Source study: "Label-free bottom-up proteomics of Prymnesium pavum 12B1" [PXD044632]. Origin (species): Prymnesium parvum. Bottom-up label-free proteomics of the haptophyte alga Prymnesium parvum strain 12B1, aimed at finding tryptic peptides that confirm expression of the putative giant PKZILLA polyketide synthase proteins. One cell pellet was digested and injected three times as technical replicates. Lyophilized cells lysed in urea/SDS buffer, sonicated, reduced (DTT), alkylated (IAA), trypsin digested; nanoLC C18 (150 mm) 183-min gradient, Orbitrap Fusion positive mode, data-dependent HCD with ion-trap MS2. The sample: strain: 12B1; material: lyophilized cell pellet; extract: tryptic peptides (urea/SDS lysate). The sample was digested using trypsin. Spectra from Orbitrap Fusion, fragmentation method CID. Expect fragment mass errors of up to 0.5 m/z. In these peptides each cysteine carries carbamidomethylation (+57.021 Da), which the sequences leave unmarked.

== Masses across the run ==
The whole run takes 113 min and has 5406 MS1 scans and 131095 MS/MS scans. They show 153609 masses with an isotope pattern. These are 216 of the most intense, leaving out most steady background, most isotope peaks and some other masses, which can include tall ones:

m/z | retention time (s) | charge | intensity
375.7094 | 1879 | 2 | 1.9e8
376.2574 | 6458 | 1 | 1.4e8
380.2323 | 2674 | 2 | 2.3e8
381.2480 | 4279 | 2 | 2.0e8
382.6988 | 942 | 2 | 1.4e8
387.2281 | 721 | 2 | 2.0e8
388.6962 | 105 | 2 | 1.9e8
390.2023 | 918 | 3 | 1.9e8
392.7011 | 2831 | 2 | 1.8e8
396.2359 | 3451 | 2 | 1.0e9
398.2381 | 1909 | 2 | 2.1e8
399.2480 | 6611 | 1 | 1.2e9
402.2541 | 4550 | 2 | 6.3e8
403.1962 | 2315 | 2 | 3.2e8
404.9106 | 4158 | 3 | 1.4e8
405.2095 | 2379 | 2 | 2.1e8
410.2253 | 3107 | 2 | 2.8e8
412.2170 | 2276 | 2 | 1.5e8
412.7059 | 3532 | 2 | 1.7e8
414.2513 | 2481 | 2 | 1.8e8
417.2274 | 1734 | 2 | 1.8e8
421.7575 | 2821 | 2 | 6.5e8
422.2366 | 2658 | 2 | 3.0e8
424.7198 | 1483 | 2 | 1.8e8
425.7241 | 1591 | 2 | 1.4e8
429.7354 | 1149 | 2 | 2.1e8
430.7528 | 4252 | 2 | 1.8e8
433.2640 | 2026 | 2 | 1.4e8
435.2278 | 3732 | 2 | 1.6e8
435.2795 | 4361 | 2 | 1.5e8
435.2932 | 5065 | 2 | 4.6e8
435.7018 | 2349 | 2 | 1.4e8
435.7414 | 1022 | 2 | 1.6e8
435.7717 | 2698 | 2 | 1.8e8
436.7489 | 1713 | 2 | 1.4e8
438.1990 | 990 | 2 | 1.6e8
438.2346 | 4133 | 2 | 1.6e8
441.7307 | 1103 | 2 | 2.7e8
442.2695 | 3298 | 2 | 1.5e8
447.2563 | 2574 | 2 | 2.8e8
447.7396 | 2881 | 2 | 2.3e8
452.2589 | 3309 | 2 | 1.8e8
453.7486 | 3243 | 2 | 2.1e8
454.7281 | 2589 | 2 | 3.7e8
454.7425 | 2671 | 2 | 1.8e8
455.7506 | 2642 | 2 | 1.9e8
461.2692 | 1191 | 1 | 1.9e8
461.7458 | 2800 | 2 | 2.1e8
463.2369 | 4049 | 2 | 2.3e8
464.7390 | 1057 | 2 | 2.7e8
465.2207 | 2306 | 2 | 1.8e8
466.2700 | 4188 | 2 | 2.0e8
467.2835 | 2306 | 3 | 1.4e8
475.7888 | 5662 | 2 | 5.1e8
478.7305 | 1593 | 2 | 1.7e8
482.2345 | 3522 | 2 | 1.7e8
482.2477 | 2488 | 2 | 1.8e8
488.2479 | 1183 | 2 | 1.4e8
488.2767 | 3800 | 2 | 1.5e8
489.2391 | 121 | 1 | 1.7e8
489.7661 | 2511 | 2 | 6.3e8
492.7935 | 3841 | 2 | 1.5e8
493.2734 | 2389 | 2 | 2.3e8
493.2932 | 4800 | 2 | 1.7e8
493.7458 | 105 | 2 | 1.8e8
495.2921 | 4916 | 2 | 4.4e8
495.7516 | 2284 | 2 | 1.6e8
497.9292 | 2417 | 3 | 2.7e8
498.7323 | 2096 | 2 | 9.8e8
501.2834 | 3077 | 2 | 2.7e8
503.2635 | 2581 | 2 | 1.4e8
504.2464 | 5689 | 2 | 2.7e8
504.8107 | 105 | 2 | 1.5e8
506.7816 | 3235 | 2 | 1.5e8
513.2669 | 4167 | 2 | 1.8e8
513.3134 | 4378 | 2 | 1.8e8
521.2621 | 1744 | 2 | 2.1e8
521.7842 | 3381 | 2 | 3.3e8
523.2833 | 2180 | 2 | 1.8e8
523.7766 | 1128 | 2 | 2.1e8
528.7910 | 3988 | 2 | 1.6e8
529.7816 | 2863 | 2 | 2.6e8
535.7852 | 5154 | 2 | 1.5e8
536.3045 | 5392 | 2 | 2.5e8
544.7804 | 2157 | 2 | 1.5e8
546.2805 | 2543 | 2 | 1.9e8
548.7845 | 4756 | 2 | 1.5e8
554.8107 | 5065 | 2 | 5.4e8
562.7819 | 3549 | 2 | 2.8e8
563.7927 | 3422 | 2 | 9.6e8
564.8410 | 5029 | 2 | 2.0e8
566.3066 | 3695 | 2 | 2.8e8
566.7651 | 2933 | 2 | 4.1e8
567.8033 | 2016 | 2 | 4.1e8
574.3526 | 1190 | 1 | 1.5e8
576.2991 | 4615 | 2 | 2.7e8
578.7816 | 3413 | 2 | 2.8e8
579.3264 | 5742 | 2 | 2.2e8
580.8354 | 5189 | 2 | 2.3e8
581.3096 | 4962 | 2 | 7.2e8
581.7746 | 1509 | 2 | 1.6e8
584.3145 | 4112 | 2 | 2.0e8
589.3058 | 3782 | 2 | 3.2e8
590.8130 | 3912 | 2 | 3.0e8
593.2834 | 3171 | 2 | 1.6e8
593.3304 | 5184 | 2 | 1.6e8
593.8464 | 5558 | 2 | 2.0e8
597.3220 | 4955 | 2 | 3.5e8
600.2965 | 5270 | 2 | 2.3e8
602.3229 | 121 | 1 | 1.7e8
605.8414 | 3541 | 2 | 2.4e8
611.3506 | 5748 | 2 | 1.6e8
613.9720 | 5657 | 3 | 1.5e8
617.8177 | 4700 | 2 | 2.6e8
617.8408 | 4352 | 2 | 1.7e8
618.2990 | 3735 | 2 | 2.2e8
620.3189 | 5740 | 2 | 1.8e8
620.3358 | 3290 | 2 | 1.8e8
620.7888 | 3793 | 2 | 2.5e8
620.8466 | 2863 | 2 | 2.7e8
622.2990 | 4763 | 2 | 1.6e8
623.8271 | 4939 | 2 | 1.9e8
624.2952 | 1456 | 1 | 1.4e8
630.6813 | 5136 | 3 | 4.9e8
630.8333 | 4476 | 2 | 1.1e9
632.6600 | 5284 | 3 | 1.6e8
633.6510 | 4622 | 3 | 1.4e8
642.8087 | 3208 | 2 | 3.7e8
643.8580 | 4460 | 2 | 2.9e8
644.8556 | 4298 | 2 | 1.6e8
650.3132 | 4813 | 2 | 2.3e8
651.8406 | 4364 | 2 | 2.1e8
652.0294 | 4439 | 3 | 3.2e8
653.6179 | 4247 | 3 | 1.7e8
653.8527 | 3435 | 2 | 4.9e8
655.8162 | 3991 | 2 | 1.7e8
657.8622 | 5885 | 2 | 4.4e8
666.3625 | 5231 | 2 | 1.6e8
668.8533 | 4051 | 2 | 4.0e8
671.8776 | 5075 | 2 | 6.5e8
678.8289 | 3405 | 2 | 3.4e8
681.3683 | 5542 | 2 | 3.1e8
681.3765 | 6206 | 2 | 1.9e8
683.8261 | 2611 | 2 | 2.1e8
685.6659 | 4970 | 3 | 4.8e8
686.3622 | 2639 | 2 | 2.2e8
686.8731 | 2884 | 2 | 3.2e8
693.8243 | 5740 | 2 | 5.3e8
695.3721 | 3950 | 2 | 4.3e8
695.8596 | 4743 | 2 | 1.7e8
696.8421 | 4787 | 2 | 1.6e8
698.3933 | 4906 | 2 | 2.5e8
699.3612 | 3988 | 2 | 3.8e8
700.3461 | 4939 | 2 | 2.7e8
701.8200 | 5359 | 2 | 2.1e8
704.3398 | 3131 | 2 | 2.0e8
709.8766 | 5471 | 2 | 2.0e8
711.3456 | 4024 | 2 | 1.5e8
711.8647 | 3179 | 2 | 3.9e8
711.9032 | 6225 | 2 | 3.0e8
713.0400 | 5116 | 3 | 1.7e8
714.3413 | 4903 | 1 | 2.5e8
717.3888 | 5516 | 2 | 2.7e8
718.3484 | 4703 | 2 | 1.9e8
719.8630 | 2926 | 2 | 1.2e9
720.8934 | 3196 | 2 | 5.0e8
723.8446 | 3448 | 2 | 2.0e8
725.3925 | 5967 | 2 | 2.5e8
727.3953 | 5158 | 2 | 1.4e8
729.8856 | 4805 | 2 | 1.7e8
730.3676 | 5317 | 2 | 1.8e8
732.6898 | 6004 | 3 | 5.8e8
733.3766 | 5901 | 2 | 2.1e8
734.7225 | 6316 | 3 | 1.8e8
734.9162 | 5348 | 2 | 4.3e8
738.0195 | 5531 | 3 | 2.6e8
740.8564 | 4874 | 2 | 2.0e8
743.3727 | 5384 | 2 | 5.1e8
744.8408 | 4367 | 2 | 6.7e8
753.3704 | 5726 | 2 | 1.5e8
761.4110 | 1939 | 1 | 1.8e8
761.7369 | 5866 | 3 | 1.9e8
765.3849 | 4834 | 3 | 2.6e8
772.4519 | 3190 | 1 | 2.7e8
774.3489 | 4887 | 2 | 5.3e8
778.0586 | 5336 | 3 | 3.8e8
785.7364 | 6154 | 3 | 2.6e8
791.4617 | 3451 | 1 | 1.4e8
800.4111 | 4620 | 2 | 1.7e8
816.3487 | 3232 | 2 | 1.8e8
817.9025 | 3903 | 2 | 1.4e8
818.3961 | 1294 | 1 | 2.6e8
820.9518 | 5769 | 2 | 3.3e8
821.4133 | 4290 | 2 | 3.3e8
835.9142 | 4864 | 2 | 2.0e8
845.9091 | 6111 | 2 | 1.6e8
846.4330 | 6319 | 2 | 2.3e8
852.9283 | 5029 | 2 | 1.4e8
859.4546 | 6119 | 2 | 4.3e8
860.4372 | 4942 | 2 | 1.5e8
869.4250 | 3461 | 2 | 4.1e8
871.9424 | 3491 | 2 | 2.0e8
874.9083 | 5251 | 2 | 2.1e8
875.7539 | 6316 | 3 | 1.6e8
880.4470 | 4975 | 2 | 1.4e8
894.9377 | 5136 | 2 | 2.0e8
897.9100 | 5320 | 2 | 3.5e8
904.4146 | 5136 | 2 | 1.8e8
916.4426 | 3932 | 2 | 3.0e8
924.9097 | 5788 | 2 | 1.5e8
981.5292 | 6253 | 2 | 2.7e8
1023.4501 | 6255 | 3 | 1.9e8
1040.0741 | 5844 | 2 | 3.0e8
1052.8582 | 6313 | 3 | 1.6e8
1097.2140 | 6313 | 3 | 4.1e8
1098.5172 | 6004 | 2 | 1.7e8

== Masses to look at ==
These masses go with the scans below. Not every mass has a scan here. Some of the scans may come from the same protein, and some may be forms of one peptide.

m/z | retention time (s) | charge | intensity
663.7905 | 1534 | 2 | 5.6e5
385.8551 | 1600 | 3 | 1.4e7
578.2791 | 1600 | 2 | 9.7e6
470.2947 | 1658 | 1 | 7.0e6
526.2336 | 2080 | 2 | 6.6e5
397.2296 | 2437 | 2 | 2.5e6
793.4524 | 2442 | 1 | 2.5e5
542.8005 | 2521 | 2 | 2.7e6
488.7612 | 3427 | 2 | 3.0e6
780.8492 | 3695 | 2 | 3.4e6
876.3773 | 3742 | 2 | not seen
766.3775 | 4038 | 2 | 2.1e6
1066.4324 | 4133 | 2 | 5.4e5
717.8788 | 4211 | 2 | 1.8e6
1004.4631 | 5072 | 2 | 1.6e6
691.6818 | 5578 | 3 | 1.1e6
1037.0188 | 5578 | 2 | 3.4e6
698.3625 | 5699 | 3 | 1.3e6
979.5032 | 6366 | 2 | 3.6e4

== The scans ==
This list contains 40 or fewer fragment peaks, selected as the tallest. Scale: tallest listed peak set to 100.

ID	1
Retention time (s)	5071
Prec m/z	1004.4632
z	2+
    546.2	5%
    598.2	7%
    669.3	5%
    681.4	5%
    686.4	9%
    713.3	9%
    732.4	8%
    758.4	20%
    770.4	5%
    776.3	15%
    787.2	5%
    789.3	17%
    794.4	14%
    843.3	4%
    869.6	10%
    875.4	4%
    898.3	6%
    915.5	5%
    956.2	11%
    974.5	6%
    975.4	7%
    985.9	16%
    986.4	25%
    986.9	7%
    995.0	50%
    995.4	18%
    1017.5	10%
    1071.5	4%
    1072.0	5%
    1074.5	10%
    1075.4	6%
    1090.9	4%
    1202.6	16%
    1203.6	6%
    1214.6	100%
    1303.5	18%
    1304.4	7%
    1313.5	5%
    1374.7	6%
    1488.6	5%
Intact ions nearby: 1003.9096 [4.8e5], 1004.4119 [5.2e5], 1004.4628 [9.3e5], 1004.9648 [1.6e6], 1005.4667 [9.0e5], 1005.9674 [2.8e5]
Labelled peaks:
  732.4 y6+
  758.4 y14++
  776.3 b7-H2O+
  789.3 y7+
  794.4 b7+
  975.4 y8+
  995.4 precursor-H2O++
  1202.6 b11-NH3+
  1203.6 b11-NH3+ isotope
  1214.6 y11+
Putative peptide: IDTYTTVPAAWGPSDEER (prob. 0.90)

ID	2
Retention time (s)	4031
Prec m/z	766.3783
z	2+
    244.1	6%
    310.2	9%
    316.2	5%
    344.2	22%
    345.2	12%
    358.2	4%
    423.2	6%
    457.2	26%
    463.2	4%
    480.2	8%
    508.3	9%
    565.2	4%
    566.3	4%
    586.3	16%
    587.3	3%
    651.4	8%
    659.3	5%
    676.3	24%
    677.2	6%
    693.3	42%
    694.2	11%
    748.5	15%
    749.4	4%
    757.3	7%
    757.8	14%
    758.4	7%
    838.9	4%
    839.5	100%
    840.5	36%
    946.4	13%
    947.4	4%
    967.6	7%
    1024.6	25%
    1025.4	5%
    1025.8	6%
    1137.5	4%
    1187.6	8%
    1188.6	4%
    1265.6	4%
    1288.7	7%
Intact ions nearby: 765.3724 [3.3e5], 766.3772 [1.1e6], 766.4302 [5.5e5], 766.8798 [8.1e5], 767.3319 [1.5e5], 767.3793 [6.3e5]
Labelled peaks:
  244.1 y2+
  345.2 b3+
  358.2 y3+
  480.2 a4+
  508.3 b4+
  565.2 b5+
  586.3 y5+
  587.3 y5+ isotope
  651.4 y12++
  676.3 b6-NH3+
  677.2 b6-NH3+ isotope
  693.3 b6+
  694.2 b6+ isotope
  757.3 precursor-H2O++
  839.5 y8+
  840.5 y8+ isotope
  946.4 b9+
  947.4 b9+ isotope
  967.6 y9+
  1024.6 y10+
  1025.4 y10+ isotope
  1187.6 y11+
  1188.6 y11+ isotope
  1288.7 b12+
Putative peptide: MVNYGQPGVDLNPK (prob. 0.99)

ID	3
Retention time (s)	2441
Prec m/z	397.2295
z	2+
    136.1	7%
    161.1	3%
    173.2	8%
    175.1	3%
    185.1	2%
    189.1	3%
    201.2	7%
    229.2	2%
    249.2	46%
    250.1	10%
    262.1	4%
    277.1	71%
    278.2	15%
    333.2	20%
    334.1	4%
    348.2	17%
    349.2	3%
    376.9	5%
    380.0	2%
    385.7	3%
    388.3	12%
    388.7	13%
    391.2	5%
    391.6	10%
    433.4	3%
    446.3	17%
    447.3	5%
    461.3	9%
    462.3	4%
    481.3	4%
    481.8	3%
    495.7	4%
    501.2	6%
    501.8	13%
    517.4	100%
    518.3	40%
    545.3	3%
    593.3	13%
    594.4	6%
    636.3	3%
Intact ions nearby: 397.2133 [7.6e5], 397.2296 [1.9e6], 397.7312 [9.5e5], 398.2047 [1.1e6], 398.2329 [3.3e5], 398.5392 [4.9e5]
Labelled peaks:
  175.1 y1+
  249.2 a2+
  262.1 y2+
  277.1 b2+
  333.2 y3+
  348.2 b3+
  388.3 precursor-H2O++
  446.3 y4+
  447.3 y4+ isotope
  461.3 b4+
  462.3 b4+ isotope
  517.4 y5+
  518.3 y5+ isotope
Putative peptide: YLAIASR (prob. 0.99)

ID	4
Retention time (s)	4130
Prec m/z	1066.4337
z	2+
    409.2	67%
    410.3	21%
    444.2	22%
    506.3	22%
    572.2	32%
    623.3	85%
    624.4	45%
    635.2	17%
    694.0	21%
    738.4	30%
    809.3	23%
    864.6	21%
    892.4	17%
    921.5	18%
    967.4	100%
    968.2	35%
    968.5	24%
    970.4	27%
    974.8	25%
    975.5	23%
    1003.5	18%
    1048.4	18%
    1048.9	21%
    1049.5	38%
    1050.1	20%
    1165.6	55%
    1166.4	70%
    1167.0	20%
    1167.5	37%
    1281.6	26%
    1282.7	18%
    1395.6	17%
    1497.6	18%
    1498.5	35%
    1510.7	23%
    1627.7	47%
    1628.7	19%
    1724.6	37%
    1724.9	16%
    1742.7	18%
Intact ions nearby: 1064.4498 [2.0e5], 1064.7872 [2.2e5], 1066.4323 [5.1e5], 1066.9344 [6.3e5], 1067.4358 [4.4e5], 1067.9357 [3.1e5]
Labelled peaks:
  409.2 y3+
  410.3 y3+ isotope
  506.3 b4+
  623.3 y5+
  624.4 y5+ isotope
  635.2 b5+
  738.4 y6+
  809.3 y7+
  967.4 b8+
  1048.4 b9-H2O+ or y9-H2O+
  1049.5 b9-NH3+ or y9-NH3+
  1165.6 y10+
  1497.6 y13+
Putative peptide: KFDDEGCDVPCADVDAYR (prob. 0.90)

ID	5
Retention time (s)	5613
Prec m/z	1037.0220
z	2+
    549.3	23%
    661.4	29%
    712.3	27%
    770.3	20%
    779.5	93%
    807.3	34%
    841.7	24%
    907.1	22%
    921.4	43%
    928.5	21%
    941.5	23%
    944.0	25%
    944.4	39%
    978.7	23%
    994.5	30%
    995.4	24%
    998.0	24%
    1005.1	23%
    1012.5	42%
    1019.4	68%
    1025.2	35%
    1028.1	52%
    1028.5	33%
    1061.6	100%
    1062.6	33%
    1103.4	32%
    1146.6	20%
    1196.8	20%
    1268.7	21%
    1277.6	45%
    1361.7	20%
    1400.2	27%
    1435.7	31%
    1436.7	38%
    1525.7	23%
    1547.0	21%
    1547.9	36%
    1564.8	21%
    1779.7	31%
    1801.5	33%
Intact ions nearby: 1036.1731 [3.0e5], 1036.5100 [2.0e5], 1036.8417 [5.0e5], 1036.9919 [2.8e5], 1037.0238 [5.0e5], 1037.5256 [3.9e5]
Labelled peaks:
  944.4 y17++
  994.5 b10-H2O+
  1012.5 b10+
  1028.1 precursor-H2O++
  1061.6 y9+
  1062.6 y9+ isotope
  1277.6 y11+
  1361.7 y12-NH3+
  1435.7 y13+
  1779.7 b17+
Putative peptide: GEPLLQGTSEPDQVNTIFK (prob. 0.90)

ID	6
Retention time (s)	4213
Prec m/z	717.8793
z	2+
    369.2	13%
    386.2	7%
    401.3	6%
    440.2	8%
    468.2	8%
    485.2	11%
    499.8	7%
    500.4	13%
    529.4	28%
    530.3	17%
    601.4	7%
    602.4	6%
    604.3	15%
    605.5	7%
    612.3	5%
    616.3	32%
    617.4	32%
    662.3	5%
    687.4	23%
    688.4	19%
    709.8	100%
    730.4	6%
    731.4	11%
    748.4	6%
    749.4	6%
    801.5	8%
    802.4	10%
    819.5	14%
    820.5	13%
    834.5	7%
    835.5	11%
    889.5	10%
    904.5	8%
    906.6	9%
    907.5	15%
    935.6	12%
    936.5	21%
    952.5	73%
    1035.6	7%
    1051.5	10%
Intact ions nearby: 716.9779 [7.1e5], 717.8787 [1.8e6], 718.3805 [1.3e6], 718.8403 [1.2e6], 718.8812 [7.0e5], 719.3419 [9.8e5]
Labelled peaks:
  401.3 b4+
  500.4 b5+
  529.4 y5+
  601.4 b6+
  616.3 y6+
  687.4 y7+
  709.8 precursor-NH3++
  730.4 b7-H2O+
  748.4 b7+
  801.5 b8-H2O+
  819.5 b8+
  834.5 y8+
  906.6 b9+
  935.6 y9+
Putative peptide: ATEVVTFASPSAVR (prob. 0.90)

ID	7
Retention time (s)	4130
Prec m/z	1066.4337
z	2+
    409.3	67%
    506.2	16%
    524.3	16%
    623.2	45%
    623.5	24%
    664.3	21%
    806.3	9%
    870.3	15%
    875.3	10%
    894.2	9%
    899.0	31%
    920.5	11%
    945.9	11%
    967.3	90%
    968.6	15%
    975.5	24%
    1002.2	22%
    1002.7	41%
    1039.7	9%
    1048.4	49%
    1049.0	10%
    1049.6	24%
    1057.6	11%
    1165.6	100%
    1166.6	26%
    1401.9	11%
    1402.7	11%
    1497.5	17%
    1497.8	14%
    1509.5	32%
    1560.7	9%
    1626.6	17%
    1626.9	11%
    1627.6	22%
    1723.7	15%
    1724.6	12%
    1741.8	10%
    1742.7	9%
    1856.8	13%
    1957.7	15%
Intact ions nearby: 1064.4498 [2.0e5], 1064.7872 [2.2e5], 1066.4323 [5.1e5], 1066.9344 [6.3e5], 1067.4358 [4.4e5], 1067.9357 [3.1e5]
Same precursor as scan 4 and at about the same time. Shared peaks include that scan's b4+, b8+, y3+, y5+, y10+ and y13+.
Labelled peaks:
  409.3 y3+
  506.2 b4+
  524.3 y4+
  623.2 y5+
  664.3 a6+
  967.3 b8+
  1002.7 y17++
  1048.4 b9-H2O+
  1057.6 precursor-H2O++
  1165.6 y10+
  1166.6 y10+ isotope
  1497.5 y13+
  1509.5 b13+
  1626.6 y14+
  1723.7 b15+
  1724.6 b15+ isotope
  1741.8 y15+
  1742.7 y15+ isotope
  1856.8 y16+
  1957.7 b17+
Putative peptide: KFDDEGCDVPCADVDAYR (prob. 0.99)

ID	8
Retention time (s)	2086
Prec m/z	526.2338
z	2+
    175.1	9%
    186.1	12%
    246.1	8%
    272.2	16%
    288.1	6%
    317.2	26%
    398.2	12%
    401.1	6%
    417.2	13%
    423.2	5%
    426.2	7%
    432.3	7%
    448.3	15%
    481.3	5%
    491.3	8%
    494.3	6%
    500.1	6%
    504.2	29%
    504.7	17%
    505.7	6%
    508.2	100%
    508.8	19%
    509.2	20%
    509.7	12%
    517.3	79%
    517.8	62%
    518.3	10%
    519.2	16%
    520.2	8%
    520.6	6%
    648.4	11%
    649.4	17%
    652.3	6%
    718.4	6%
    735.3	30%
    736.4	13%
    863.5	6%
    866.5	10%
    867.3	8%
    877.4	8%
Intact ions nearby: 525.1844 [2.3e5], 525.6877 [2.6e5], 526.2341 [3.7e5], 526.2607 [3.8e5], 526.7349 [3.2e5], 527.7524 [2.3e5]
Labelled peaks:
  175.1 y1+
  186.1 b2+
  246.1 y2+
  317.2 y3+ or b3+
  448.3 y4+
  517.3 precursor-H2O++
  519.2 y5+
  648.4 y6+
  735.3 y7+
  736.4 y7+ isotope
  866.5 y8+
  877.4 b9+
Putative peptide: ANMSEAMAAR (prob. 0.99)

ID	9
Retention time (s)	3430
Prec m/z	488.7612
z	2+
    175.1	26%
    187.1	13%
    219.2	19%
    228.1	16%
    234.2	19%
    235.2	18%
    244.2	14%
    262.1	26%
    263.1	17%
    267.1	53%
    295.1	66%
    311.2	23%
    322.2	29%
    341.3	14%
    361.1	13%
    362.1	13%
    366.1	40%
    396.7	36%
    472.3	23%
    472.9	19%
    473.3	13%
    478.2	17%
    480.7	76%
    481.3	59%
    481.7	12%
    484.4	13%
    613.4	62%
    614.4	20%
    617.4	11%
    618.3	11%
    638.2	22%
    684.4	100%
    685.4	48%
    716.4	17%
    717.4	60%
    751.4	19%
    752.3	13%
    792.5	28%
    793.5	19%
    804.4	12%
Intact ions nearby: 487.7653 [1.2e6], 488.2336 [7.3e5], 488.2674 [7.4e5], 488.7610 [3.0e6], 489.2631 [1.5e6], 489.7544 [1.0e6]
Labelled peaks: none
Putative peptide: unidentified

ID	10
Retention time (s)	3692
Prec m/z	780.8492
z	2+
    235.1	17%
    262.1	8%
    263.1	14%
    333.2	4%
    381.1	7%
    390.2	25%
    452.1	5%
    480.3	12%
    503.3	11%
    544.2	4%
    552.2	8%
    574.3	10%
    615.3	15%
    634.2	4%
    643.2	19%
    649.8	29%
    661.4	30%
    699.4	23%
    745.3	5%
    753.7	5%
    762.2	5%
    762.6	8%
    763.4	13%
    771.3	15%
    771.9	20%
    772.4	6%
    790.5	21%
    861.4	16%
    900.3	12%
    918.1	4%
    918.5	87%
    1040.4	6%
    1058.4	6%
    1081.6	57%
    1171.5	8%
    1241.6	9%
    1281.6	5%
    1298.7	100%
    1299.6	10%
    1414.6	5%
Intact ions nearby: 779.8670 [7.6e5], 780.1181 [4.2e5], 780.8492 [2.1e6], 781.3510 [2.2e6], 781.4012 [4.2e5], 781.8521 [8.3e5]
Labelled peaks:
  235.1 a2+
  262.1 y2+
  263.1 b2+
  333.2 y3+
  390.2 y4+
  452.1 a4+
  480.3 b4+
  503.3 y5+
  574.3 y6+
  615.3 a5+
  643.2 b5+
  649.8 y13++
  661.4 y7+
  699.4 y14++
  771.3 b7+
  771.9 precursor-H2O++
  790.5 y8+
  861.4 y9+
  900.3 b8+
  918.5 y10+
  1040.4 b10-H2O+
  1058.4 b10+
  1081.6 y11+
  1171.5 b11+
  1241.6 y12+
  1298.7 y13+
  1299.6 b13+
  1414.6 b14+
Putative peptide: YVGCYGAESALGADK (prob. 0.99)

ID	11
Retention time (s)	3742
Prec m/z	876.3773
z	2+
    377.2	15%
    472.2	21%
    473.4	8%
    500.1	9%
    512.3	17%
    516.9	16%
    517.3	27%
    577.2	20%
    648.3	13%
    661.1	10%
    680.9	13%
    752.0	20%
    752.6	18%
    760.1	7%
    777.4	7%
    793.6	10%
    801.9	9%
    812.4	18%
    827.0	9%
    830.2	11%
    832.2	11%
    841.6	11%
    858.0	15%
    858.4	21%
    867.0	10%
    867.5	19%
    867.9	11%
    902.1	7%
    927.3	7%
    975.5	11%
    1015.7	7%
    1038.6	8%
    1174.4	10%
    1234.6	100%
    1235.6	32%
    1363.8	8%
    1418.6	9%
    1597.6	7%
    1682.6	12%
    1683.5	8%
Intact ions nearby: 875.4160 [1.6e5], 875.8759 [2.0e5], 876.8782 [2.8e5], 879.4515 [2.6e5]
Labelled peaks:
  377.2 y3+
  472.2 y4-H2O+
  473.4 y4-H2O+ isotope
  500.1 b5-NH3+
  517.3 b5+
  577.2 y5+
  648.3 y6+
  760.1 y7-NH3+
  777.4 y7+
  832.2 b8+
  867.0 precursor-H2O++
  1174.4 b12+
  1234.6 y12+
  1235.6 y12+ isotope
  1363.8 y13+
Putative peptide: DSANEPSMAAEASIDSR at M+1 (prob. 0.90)

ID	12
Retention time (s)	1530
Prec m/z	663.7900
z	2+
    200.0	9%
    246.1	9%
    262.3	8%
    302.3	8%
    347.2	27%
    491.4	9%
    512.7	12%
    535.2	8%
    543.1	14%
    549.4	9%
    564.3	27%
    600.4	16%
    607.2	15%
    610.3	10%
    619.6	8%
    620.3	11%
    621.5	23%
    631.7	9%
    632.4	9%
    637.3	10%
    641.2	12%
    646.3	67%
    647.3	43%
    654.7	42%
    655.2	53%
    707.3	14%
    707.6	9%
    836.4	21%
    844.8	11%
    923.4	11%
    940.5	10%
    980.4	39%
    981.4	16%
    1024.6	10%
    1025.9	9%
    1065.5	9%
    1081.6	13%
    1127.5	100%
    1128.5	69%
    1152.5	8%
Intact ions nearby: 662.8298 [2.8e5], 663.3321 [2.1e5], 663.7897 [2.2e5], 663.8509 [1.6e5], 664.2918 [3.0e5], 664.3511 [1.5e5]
Labelled peaks:
  200.0 b2+
  262.3 y2+
  347.2 b3+
  491.4 y4+ or b5+
  564.3 y10++
  620.3 b6+
  655.2 precursor-H2O++
  707.3 y6+
  836.4 y7+
  923.4 y8+
  980.4 y9+
  981.4 y9+ isotope
  1065.5 b10+
  1127.5 y10+
  1128.5 y10+ isotope
  1152.5 a11+
Putative peptide: AQFGSETDTQDK (prob. 0.99)

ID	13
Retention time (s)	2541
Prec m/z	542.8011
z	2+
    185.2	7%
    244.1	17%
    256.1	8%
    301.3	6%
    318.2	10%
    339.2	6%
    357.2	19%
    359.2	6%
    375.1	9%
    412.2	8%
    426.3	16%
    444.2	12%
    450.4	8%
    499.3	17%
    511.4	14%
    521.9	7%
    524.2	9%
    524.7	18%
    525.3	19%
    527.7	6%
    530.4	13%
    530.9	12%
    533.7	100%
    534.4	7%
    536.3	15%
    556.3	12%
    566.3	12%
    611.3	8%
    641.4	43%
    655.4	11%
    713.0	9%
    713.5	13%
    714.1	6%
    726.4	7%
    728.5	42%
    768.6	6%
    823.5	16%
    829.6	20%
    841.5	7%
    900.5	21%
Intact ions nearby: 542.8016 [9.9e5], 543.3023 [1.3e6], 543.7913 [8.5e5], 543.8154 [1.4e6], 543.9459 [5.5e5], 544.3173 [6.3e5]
Labelled peaks:
  185.2 b2+
  256.1 b3+
  301.3 y3-NH3+
  318.2 y3+
  339.2 b4-H2O+
  357.2 b4+
  426.3 b5-H2O+
  444.2 b5+
  499.3 y10++
  533.7 precursor-H2O++
  641.4 y6+
  728.5 y7+
  829.6 y8+
  900.5 y9+
Putative peptide: SPATSPLLNGK (prob. 0.99)

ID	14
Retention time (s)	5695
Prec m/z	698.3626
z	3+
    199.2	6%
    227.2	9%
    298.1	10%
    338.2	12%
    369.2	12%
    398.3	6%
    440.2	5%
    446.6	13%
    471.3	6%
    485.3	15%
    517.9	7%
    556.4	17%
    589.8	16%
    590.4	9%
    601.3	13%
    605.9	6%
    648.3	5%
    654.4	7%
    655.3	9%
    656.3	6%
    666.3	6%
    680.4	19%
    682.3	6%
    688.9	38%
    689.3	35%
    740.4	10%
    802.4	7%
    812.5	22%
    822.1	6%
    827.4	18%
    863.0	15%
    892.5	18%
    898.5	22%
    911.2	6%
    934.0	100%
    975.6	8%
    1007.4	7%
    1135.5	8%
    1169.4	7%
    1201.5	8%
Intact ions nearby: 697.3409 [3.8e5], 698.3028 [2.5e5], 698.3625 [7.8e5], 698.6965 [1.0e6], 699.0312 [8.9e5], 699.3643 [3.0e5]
Labelled peaks:
  199.2 a2+
  227.2 b2+
  298.1 b3+
  369.2 b4+
  398.3 y6++
  440.2 b5+
  446.6 y7++
  471.3 b10-H2O++
  601.3 b12++
  689.3 b8-H2O+
  822.1 b16++
  827.4 y14++
  863.0 y15++
  892.5 y7+
  898.5 y16++
  934.0 y17++
  1201.5 b12+
Putative peptide: LLAAAAVPHDELPCIAFER (prob. 0.90)

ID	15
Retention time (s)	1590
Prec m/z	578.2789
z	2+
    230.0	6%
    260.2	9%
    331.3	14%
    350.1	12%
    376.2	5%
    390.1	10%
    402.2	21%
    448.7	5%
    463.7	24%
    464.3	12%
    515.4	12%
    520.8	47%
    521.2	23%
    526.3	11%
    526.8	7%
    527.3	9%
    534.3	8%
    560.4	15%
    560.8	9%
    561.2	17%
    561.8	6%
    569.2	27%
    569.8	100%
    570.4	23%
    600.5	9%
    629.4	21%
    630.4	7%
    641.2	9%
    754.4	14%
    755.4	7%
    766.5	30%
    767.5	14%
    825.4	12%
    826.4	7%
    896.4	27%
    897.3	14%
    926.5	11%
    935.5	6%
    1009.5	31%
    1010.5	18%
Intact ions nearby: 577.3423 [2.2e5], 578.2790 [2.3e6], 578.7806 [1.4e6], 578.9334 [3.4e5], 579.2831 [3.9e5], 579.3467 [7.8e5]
Labelled peaks:
  230.0 b2+
  260.2 y2+
  331.3 y3+
  390.1 b3+
  402.2 y4+
  448.7 b8++
  463.7 y8++
  515.4 y5+
  520.8 y9++
  569.8 precursor-H2O++
  629.4 y6+
  630.4 y6+ isotope
  641.2 b5+
  754.4 b6+
  755.4 b6+ isotope
  766.5 y7+
  767.5 y7+ isotope
  825.4 b7+
  826.4 b7+ isotope
  896.4 b8+
  897.3 b8+ isotope
  926.5 y8+
  1009.5 b9+
  1010.5 b9+ isotope
Putative peptide: DNCHNIAAIK (prob. 0.99)

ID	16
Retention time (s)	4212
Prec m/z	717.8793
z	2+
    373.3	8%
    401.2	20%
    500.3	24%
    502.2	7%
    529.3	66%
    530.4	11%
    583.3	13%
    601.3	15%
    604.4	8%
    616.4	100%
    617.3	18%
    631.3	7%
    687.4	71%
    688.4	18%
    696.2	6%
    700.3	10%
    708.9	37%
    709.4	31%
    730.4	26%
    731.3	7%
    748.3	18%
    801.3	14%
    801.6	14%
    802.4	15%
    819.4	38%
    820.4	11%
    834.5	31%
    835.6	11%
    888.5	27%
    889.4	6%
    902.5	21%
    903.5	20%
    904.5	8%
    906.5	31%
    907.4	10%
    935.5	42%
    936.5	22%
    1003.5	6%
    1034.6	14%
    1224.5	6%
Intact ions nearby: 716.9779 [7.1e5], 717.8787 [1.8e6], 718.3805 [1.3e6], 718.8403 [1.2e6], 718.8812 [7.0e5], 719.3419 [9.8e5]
The same precursor as scan 6 and at about the same time. Shared peaks include scan 6's b7+, b8+, b9+, y5+, y6+, y7+, y8+ and y9+.
Labelled peaks:
  373.3 a4+
  401.2 b4+
  500.3 b5+
  529.3 y5+
  530.4 y5+ isotope
  583.3 b6-H2O+
  601.3 b6+
  616.4 y6+
  617.3 y6+ isotope
  687.4 y7+
  688.4 y7+ isotope
  708.9 precursor-H2O++
  730.4 b7-H2O+
  731.3 b7-H2O+ isotope
  748.3 b7+
  819.4 b8+
  820.4 b8+ isotope
  834.5 y8+
  835.6 y8+ isotope
  888.5 b9-H2O+
  889.4 b9-H2O+ isotope
  906.5 b9+
  907.4 b9+ isotope
  935.5 y9+
  936.5 y9+ isotope
  1003.5 b10+
  1034.6 y10+
Putative peptide: ATEVVTFASPSAVR (prob. 0.99)

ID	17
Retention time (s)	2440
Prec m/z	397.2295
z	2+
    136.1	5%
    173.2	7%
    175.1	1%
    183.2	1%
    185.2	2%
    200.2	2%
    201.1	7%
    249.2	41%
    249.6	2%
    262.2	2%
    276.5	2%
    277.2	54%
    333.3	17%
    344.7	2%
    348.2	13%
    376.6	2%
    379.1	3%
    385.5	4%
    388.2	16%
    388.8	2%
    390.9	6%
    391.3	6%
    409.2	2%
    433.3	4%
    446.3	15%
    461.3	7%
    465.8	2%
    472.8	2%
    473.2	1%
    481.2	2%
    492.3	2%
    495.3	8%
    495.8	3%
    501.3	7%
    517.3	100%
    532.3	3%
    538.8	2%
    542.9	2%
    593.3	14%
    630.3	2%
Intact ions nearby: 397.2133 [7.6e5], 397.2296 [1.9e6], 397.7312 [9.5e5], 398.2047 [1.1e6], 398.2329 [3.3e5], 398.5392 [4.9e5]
Same precursor as scan 3 and at about the same time. Recurring here: that scan's b2+, b3+, b4+, y1+, y2+, y3+, y4+ and y5+.
Labelled peaks:
  175.1 y1+
  249.2 a2+
  262.2 y2+
  277.2 b2+
  333.3 y3+
  348.2 b3+
  388.2 precursor-H2O++
  433.3 a4+
  446.3 y4+
  461.3 b4+
  517.3 y5+
  532.3 b5+
  630.3 y6+
Putative peptide: YLAIASR (prob. 0.99)

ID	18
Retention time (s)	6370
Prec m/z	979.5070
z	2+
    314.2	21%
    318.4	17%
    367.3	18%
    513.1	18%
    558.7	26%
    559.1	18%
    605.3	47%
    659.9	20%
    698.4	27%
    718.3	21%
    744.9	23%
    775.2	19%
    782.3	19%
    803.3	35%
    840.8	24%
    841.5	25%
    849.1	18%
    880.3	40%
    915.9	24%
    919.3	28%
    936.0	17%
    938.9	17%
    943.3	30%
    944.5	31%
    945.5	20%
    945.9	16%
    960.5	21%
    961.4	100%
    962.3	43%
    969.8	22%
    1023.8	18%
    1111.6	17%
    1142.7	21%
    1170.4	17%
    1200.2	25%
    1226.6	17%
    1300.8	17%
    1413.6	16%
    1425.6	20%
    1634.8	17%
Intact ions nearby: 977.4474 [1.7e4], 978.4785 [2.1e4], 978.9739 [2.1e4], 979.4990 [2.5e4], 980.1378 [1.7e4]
Labelled peaks: none
Putative peptide: no reliable match

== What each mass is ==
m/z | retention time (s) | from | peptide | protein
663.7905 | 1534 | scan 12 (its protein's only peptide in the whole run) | AQFGSETDTQDK | tRNA pseudouridine(55) synthase (A0AB34IJG8) (rests on one peptide)
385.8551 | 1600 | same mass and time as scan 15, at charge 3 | DNCHNIAAIK | Uncharacterized protein (A0AB34K7X1)
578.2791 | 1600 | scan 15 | DNCHNIAAIK | Uncharacterized protein (A0AB34K7X1)
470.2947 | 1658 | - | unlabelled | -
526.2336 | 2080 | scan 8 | ANMSEAMAAR | Delta-1-pyrroline-5-carboxylate synthase (A0AB34JH16)
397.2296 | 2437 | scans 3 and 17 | YLAIASR | dolichyl-diphosphooligosaccharide--protein glycotransferase (A0AB34JBU5)
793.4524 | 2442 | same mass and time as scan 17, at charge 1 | YLAIASR | dolichyl-diphosphooligosaccharide--protein glycotransferase (A0AB34JBU5)
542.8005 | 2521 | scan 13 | SPATSPLLNGK | Plastid lipid-associated protein/fibrillin conserved domain-containing protein (A0AB34J4N2)
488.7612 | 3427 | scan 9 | unlabelled | -
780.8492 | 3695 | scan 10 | YVGCYGAESALGADK | dolichyl-diphosphooligosaccharide--protein glycotransferase (A0AB34JBU5)
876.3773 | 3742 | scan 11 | DSANEPSMAAEASIDSR at M+1 | Transmembrane protein (A0AB34K867)
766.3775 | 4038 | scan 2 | MVNYGQPGVDLNPK | dolichyl-diphosphooligosaccharide--protein glycotransferase (A0AB34JBU5)
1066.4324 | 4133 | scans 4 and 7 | KFDDEGCDVPCADVDAYR | dolichyl-diphosphooligosaccharide--protein glycotransferase (A0AB34JBU5)
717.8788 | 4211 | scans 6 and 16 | ATEVVTFASPSAVR | Uroporphyrinogen-III synthase (A0AB34ISV9)
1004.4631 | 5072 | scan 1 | IDTYTTVPAAWGPSDEER | Uroporphyrinogen-III synthase (A0AB34ISV9)
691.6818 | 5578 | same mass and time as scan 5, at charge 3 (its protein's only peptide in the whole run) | GEPLLQGTSEPDQVNTIFK | Protein kinase domain-containing protein (A0AB34K6B5) (rests on one peptide)
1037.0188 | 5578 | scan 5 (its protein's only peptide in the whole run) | GEPLLQGTSEPDQVNTIFK | Protein kinase domain-containing protein (A0AB34K6B5) (rests on one peptide)
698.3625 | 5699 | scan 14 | LLAAAAVPHDELPCIAFER | Uroporphyrinogen-III synthase (A0AB34ISV9)
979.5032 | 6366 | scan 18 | unlabelled | -

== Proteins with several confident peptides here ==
- Scans 1, 6, 14 and 16: 3 peptides of Uroporphyrinogen-III synthase (AB1Y20_010809, A0AB34ISV9). These scans cover residues 57-75, 189-206 and 209-222 of its 274 residues.
- Scans 2, 3, 4, 7, 10 and 17: 4 peptides of dolichyl-diphosphooligosaccharide--protein glycotransferase (AB1Y20_002495, A0AB34JBU5). These scans cover residues 693-706, 821-835, 860-866 and 884-901 of its 958 residues.